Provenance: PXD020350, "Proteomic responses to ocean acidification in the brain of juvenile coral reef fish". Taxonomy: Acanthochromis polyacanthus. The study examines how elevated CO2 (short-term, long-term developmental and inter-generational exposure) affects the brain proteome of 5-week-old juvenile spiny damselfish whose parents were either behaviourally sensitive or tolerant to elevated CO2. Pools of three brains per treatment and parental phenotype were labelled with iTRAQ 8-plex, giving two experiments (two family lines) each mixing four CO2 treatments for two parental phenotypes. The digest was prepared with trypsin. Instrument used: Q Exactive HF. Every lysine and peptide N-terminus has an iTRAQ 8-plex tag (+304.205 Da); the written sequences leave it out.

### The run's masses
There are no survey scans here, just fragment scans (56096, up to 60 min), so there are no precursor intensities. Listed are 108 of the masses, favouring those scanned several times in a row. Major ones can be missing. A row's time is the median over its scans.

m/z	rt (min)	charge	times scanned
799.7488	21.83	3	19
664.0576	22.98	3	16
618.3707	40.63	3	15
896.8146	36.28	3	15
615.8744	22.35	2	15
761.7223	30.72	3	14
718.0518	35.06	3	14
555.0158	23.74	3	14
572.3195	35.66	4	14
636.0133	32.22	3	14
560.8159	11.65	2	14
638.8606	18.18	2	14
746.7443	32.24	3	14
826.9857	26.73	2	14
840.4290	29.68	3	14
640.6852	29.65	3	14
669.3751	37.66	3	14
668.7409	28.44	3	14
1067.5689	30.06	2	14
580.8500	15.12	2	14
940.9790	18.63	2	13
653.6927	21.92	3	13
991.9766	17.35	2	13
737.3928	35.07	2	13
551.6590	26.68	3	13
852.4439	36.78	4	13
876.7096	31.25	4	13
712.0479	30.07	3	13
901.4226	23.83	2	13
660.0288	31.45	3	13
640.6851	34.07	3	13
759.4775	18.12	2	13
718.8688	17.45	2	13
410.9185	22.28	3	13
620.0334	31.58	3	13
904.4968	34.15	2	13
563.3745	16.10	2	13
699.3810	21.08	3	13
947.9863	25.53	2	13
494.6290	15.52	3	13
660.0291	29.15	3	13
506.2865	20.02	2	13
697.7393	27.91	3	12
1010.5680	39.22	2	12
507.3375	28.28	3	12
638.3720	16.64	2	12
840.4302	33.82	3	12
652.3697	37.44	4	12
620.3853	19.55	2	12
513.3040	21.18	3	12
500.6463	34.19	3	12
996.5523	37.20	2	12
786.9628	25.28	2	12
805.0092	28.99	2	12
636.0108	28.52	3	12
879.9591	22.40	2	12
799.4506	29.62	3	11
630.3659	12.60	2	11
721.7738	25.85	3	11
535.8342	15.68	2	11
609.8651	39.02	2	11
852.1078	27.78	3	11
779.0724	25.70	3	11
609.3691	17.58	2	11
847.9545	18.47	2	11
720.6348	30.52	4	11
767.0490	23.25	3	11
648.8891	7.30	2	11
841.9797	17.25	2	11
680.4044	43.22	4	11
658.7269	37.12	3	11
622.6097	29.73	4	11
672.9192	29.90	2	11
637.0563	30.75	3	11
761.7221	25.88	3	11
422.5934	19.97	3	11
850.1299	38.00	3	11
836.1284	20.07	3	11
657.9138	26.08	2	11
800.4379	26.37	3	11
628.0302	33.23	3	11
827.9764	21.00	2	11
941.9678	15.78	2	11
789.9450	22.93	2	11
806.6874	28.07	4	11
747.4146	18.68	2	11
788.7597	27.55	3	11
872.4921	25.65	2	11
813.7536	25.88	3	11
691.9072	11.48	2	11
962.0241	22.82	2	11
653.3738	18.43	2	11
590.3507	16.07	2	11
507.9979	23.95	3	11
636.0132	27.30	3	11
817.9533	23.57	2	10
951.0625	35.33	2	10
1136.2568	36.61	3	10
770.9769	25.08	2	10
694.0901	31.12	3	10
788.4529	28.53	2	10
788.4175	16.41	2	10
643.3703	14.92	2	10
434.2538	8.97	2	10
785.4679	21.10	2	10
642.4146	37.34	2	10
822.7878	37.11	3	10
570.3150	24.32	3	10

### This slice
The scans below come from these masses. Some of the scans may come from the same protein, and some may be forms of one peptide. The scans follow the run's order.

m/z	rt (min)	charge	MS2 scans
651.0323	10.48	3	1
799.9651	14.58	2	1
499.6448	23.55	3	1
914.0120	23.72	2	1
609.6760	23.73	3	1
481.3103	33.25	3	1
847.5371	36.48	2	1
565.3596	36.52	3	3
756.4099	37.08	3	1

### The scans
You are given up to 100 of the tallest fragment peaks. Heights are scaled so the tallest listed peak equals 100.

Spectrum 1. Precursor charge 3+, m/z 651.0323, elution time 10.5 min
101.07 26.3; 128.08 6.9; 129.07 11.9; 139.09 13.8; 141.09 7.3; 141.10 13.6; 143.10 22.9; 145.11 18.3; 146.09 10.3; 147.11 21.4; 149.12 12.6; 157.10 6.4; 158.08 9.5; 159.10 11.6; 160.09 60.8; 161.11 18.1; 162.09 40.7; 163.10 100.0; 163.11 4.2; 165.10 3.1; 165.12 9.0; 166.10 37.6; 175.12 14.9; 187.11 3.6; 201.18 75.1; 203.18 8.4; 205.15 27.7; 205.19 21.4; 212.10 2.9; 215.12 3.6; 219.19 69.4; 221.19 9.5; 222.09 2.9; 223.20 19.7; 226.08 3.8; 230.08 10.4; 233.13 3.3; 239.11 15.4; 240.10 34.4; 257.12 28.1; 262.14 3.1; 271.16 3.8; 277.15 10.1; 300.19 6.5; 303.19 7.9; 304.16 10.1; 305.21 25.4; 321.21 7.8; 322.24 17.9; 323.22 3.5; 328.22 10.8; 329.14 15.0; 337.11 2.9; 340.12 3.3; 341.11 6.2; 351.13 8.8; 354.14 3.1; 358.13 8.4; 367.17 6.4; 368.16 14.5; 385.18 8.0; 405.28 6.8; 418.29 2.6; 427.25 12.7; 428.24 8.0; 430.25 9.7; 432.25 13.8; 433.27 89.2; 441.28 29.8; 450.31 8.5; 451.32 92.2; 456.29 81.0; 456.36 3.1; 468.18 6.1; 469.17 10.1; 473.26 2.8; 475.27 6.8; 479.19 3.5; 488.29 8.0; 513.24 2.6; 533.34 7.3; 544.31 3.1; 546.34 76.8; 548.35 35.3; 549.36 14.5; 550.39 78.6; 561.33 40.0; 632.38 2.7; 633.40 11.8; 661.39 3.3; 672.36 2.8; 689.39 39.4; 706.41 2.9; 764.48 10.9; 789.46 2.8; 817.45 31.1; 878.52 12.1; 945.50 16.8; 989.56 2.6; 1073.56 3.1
Suggested sequence: QQQQQQNDVVK [high]
Protein: Ras-related protein Rab-35 (A0A3Q1EQ32)
Interpreted peaks:
mz,ion
451.32,y1
550.39,y2
764.48,y4
878.52,y5
433.27,b1
561.33,b2
689.39,b3
817.45,b4
945.50,b5
1073.56,b6
989.56,y6-NH3
544.31,b2-NH3
672.36,b3-NH3
405.28,a1
533.34,a2
661.39,a3
358.13,QND internal
385.18,QQQ internal
513.24,QQQQ internal
101.07,imm. Q
305.21,whole tag

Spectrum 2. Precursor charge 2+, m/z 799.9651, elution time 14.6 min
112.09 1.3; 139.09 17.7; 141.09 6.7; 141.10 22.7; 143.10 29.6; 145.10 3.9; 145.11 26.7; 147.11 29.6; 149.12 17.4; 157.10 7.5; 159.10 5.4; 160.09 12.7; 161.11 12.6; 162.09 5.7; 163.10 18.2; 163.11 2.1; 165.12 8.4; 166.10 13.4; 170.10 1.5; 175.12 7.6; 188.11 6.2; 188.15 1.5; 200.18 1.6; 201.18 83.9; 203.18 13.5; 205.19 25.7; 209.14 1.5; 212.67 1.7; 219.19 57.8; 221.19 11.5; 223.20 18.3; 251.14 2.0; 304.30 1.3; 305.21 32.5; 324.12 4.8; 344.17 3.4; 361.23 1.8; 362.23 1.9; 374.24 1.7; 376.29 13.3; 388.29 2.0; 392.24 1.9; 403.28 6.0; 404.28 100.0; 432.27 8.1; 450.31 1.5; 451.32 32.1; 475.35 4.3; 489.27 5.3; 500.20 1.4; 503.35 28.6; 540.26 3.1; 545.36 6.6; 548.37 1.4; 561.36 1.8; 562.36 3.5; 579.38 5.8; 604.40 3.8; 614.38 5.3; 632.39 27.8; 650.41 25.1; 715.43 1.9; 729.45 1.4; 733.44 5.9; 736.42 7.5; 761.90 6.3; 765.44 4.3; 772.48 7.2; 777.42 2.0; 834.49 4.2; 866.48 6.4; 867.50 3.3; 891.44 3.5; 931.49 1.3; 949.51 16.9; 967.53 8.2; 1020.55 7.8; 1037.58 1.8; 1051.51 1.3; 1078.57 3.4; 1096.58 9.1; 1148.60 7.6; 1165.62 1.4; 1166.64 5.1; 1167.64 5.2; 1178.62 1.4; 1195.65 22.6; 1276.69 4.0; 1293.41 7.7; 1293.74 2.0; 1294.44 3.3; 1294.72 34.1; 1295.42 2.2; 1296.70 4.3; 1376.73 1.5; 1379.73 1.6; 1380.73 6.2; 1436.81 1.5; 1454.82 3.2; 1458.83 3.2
Suggested sequence: VVETTDAQK [high]
Protein: Ras-related protein Rab-35 (A0A3Q1EQ32)
Interpreted peaks:
mz,ion
451.32,y1
579.38,y2
650.41,y3
765.44,y4
866.48,y5
967.53,y6
1096.58,y7
1195.65,y8
404.28,b1
503.35,b2
632.39,b3
733.44,b4
834.49,b5
949.51,b6
1020.55,b7
1148.60,b8
561.36,y2-H2O
562.36,y2-NH3
1078.57,y7-H2O
1178.62,y8-NH3
614.38,b3-H2O
715.43,b4-H2O
931.49,b6-H2O
376.29,a1
475.35,a2
604.40,a3
305.21,whole tag

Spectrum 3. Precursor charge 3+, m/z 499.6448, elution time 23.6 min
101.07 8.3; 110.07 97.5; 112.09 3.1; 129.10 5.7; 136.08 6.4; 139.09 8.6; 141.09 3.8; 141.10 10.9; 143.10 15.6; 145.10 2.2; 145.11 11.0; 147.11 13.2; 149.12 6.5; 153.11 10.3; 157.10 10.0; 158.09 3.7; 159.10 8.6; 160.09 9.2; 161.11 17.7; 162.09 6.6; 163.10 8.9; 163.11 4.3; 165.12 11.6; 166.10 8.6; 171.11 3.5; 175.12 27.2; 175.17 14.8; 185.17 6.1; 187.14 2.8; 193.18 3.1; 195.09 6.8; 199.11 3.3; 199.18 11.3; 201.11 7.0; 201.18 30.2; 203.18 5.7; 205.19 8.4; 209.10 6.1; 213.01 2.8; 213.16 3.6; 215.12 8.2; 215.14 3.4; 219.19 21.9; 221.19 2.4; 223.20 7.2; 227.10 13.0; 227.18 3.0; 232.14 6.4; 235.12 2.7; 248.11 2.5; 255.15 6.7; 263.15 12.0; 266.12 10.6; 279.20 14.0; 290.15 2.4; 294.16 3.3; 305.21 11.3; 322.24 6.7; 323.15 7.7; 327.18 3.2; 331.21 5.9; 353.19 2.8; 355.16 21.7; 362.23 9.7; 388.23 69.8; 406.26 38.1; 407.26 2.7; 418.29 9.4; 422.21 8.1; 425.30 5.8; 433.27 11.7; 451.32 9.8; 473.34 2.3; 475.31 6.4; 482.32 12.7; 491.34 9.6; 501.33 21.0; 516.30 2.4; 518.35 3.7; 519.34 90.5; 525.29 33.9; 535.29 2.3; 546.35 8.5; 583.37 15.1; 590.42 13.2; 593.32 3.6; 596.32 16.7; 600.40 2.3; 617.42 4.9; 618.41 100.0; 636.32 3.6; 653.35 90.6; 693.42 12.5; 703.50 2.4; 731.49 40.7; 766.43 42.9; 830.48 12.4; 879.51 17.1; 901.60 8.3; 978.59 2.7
Suggested sequence: TLVLLGAHGVGR [fairly high]
Protein: Peripheral plasma membrane protein CASK (A0A3Q1G0Q3)
Interpreted peaks:
mz,ion
175.12,y1
232.14,y2
331.21,y3
388.23,y4
525.29,y5
263.15,y5^2+
596.32,y6
653.35,y7
327.18,y7^2+
766.43,y8
879.51,y9
978.59,y10
406.26,b1
519.34,b2
618.41,b3
731.49,b4
901.60,b6
158.09,y1-NH3
215.12,y2-NH3
290.15,y6-NH3^2+
636.32,y7-NH3
501.33,b2-H2O
600.40,b3-H2O
546.35,b8-H2O^2+
491.34,a2
590.42,a3
703.50,a4
129.10,GV-CO internal
157.10,GV internal
171.11,LG internal
185.17,LV-CO internal
195.09,HG internal
199.18,LL-CO internal
209.10,AH internal
213.16,LV internal
227.18,LL internal
266.12,GAH internal
294.16,HGV internal
323.15,GAHG internal
110.07,imm. H
112.09,imm. R-NH3
305.21,whole tag

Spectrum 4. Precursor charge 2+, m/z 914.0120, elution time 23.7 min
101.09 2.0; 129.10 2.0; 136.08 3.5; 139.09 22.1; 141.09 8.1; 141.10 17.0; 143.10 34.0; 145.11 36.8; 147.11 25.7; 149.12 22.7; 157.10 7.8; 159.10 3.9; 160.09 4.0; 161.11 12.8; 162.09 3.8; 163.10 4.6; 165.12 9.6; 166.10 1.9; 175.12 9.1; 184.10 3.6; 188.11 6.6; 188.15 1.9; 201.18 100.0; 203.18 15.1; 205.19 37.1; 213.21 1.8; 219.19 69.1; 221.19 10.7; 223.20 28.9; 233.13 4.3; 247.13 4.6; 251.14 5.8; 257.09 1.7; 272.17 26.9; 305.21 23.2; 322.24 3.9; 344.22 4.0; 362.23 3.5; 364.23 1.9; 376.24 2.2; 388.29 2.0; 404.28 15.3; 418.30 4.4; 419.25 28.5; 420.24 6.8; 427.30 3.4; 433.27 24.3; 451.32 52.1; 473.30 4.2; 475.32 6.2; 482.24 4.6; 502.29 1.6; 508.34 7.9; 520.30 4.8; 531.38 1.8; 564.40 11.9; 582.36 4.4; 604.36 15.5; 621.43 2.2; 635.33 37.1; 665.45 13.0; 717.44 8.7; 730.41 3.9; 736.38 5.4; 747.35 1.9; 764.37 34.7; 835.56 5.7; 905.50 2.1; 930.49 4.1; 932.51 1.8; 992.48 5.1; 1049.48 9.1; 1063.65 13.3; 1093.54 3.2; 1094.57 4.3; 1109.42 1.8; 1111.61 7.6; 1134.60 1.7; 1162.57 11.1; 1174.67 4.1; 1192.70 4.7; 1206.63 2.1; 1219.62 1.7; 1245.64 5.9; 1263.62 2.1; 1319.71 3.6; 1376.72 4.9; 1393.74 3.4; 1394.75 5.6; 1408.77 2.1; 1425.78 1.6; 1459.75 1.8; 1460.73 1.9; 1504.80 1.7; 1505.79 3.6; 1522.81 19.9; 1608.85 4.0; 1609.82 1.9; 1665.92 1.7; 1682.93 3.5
Suggested sequence: NTDEPMGITLK [high]
Protein: Peripheral plasma membrane protein CASK (A0A3Q1G0Q3)
Interpreted peaks:
mz,ion
451.32,y1
564.40,y2
665.45,y3
835.56,y5
1063.65,y7
1192.70,y8
1408.77,y10
419.25,b1
520.30,b2
635.33,b3
764.37,b4
992.48,b6
1049.48,b7
1162.57,b8
1263.62,b9
1376.72,b10
1174.67,y8-H2O
502.29,b2-H2O
747.35,b4-NH3
905.50,parent-NH3^2+
305.21,whole tag

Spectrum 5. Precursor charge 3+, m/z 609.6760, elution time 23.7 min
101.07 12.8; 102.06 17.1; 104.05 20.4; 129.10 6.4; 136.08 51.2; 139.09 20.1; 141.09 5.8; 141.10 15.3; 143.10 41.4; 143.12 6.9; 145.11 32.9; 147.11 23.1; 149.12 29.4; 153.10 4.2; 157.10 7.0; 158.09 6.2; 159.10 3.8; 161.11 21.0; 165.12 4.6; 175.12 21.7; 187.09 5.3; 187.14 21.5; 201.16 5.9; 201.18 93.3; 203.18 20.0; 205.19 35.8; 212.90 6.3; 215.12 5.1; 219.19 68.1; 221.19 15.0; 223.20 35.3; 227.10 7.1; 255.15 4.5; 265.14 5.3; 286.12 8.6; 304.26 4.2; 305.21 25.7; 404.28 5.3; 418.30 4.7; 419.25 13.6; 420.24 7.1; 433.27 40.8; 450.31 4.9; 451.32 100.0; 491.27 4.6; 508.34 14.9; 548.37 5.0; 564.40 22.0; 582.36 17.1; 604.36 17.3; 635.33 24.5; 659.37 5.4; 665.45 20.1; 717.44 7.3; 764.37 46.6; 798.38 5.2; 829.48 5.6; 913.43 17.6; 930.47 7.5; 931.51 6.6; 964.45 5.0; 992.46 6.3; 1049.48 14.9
The same neutral mass as scan 4, at another charge and at about the same time. Shared peaks include that scan's b1, b3, b4, b6, b7, y1, y2 and y3.
Suggested sequence: NTDEPMGITLK [high]
Protein: Peripheral plasma membrane protein CASK (A0A3Q1G0Q3)
Interpreted peaks:
mz,ion
451.32,y1
564.40,y2
665.45,y3
419.25,b1
635.33,b3
764.37,b4
992.46,b6
1049.48,b7
286.12,PMG internal
102.06,imm. E
104.05,imm. M
305.21,whole tag

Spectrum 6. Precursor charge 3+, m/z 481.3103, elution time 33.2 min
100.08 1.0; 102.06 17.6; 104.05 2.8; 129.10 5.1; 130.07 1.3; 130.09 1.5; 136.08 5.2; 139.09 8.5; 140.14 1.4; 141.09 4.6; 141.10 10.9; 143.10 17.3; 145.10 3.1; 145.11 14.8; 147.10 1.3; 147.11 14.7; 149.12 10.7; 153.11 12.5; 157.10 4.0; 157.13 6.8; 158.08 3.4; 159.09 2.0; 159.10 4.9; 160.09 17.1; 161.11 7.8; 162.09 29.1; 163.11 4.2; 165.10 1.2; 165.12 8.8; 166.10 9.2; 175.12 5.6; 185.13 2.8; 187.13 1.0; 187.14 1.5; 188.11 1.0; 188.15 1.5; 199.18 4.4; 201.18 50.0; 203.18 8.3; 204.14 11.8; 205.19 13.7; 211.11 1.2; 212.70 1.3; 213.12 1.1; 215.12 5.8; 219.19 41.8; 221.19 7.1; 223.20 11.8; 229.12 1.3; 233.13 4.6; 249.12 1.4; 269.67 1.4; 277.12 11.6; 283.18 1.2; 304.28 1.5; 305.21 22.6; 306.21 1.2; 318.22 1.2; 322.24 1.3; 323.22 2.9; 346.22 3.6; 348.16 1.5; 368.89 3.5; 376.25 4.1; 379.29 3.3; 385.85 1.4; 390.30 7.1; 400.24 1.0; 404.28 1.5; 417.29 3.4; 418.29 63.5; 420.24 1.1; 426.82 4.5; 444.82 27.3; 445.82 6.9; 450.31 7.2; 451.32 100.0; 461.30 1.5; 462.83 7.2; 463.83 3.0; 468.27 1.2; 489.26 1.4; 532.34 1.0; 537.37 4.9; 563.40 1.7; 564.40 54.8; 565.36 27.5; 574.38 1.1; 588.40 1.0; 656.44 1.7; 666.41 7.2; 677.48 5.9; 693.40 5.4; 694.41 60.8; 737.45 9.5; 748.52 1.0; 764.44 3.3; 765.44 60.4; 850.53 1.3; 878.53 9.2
Suggested sequence: LFEAIIK [fairly high]
Protein: Peripheral plasma membrane protein CASK (A0A3Q1G0Q3)
Interpreted peaks:
mz,ion
451.32,y1
564.40,y2
677.48,y3
748.52,y4
418.29,b1
565.36,b2
694.41,b3
765.44,b4
878.53,b5
390.30,a1
537.37,a2
666.41,a3
737.45,a4
850.53,a5
157.13,AI-CO internal
185.13,AI internal
249.12,FE-CO internal
277.12,FE internal
348.16,FEA internal
102.06,imm. E
305.21,whole tag

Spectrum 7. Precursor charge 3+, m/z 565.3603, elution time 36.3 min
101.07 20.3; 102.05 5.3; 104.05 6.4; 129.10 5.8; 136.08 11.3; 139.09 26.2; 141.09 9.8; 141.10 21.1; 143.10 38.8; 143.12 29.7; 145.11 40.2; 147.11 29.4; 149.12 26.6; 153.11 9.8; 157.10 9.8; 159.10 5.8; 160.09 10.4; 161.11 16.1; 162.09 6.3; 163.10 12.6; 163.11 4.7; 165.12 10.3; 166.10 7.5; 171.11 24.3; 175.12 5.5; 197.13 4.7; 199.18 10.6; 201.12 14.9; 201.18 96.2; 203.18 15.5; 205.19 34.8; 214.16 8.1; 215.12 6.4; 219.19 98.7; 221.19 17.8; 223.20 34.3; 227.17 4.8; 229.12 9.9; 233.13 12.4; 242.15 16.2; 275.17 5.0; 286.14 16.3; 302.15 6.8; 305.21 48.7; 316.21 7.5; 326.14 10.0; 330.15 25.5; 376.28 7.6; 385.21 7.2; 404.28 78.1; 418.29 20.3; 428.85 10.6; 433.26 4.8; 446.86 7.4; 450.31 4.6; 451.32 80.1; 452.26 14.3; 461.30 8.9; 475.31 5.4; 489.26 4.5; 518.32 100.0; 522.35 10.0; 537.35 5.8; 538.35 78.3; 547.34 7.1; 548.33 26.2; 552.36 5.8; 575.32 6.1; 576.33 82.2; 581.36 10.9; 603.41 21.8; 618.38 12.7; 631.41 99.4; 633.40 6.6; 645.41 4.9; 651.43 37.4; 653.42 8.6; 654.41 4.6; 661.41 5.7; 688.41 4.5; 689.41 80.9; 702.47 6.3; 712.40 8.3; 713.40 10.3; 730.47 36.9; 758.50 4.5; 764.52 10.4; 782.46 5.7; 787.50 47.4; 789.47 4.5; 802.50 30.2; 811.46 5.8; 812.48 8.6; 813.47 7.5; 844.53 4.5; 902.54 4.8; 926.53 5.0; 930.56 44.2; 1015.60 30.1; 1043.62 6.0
Suggested sequence: VGDIIQIISK [high]
Protein: Peripheral plasma membrane protein CASK (A0A3Q1G0Q3)
Interpreted peaks:
mz,ion
451.32,y1
538.35,y2
651.43,y3
764.52,y4
404.28,b1
461.30,b2
576.33,b3
689.41,b4
802.50,b5
930.56,b6
376.28,a1
548.33,a3
286.14,GDI internal
101.07,imm. Q
305.21,whole tag

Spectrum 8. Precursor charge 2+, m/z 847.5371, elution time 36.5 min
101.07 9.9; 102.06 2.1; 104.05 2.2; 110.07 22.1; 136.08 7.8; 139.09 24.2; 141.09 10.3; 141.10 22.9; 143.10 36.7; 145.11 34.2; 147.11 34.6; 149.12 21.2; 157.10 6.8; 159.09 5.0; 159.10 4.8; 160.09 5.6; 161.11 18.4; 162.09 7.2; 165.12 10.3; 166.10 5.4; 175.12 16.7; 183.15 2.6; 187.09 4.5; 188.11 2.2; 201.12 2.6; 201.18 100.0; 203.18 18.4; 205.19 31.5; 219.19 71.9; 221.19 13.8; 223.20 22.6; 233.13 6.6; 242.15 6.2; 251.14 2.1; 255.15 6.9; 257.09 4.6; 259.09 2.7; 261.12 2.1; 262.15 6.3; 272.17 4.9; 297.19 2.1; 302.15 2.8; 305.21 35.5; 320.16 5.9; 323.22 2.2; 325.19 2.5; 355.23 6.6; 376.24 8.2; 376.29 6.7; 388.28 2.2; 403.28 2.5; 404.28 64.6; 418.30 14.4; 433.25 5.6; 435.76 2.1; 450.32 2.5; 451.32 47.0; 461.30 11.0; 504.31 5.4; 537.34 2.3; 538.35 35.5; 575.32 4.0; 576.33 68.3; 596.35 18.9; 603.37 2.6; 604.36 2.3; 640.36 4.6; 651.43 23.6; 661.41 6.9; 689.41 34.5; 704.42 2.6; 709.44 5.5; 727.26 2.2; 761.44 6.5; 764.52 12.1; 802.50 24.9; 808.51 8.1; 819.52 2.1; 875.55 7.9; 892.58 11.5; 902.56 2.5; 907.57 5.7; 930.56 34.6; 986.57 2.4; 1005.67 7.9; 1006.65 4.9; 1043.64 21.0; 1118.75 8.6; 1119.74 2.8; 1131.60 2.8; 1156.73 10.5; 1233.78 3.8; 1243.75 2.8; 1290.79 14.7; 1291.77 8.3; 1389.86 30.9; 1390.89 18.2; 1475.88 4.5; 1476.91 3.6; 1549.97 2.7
Same neutral mass as scan 7, in a different charge state and at about the same time. Recurring here: that scan's b3, b4, b5, b6, y1, y2, y3 and y4.
Suggested sequence: VGDIIQIISK [high]
Protein: Peripheral plasma membrane protein CASK (A0A3Q1G0Q3)
Interpreted peaks:
mz,ion
451.32,y1
538.35,y2
651.43,y3
764.52,y4
892.58,y5
1118.75,y7
1233.78,y8
1290.79,y9
404.28,b1
461.30,b2
576.33,b3
689.41,b4
802.50,b5
930.56,b6
1043.64,b7
1156.73,b8
1243.75,b9
875.55,y5-NH3
376.29,a1
661.41,a4
902.56,a6
355.23,IIQ internal
101.07,imm. Q
305.21,whole tag

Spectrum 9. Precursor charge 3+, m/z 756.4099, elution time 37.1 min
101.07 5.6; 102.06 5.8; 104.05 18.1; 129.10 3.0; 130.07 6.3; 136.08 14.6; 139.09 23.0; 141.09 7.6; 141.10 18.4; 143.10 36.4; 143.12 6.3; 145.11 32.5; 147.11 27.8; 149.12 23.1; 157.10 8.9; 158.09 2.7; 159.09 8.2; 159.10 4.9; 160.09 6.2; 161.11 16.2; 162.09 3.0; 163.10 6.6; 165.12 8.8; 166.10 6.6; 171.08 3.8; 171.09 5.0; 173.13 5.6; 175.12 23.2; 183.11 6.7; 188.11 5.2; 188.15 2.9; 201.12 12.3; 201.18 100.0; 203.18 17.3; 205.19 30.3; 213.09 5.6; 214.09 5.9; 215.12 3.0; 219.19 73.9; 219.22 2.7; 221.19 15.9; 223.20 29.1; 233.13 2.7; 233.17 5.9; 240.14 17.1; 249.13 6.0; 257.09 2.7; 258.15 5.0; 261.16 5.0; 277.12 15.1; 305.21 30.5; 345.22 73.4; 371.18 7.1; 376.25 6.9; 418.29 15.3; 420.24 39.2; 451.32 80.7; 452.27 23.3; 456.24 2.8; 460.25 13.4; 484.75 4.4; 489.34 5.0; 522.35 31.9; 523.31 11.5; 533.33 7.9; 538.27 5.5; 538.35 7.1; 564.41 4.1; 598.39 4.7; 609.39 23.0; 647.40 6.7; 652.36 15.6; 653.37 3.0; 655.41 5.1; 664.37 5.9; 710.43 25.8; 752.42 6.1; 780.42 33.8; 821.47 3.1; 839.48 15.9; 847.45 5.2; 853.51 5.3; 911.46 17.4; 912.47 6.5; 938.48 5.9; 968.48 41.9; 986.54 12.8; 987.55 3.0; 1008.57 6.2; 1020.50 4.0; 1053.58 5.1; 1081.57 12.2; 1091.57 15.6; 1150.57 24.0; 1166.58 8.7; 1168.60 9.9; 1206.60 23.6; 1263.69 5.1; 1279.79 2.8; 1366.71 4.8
Suggested sequence: FAEQMGISLFETSAK [high]
Protein: Ras-related protein Rab-35 (A0A3Q1EQ32)
Interpreted peaks:
mz,ion
451.32,y1
522.35,y2
609.39,y3
710.43,y4
839.48,y5
420.24,y5^2+
986.54,y6
452.27,b1
523.31,b2
652.36,b3
780.42,b4
911.46,b5
968.48,b6
1081.57,b7
1168.60,b8
821.47,y5-H2O
1150.57,b8-H2O
752.42,a4
240.14,GIS-H2O internal
258.15,GIS internal
101.07,imm. Q
102.06,imm. E
104.05,imm. M
305.21,whole tag

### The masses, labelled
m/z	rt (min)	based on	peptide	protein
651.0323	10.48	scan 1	QQQQQQNDVVK	Ras-related protein Rab-35 (A0A3Q1EQ32)
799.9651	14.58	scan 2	VVETTDAQK	Ras-related protein Rab-35 (A0A3Q1EQ32)
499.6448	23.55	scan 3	TLVLLGAHGVGR	Peripheral plasma membrane protein CASK (A0A3Q1G0Q3)
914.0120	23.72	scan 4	NTDEPMGITLK	Peripheral plasma membrane protein CASK (A0A3Q1G0Q3)
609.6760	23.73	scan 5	NTDEPMGITLK	Peripheral plasma membrane protein CASK (A0A3Q1G0Q3)
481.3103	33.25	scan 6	LFEAIIK	Peripheral plasma membrane protein CASK (A0A3Q1G0Q3)
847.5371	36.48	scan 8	VGDIIQIISK	Peripheral plasma membrane protein CASK (A0A3Q1G0Q3)
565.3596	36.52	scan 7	VGDIIQIISK	Peripheral plasma membrane protein CASK (A0A3Q1G0Q3)
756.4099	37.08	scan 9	FAEQMGISLFETSAK	Ras-related protein Rab-35 (A0A3Q1EQ32)

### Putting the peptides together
- Scans 1, 2 and 9: 3 peptides of Ras-related protein Rab-35 (A0A3Q1EQ32). These scans cover residues 129-152 and 179-189 of its 201 residues.
- Scans 3, 4, 5, 6, 7 and 8: 4 peptides of Peripheral plasma membrane protein CASK (A0A3Q1G0Q3). These scans cover residues 228-234, 499-509, 658-667 and 757-768 of its 942 residues.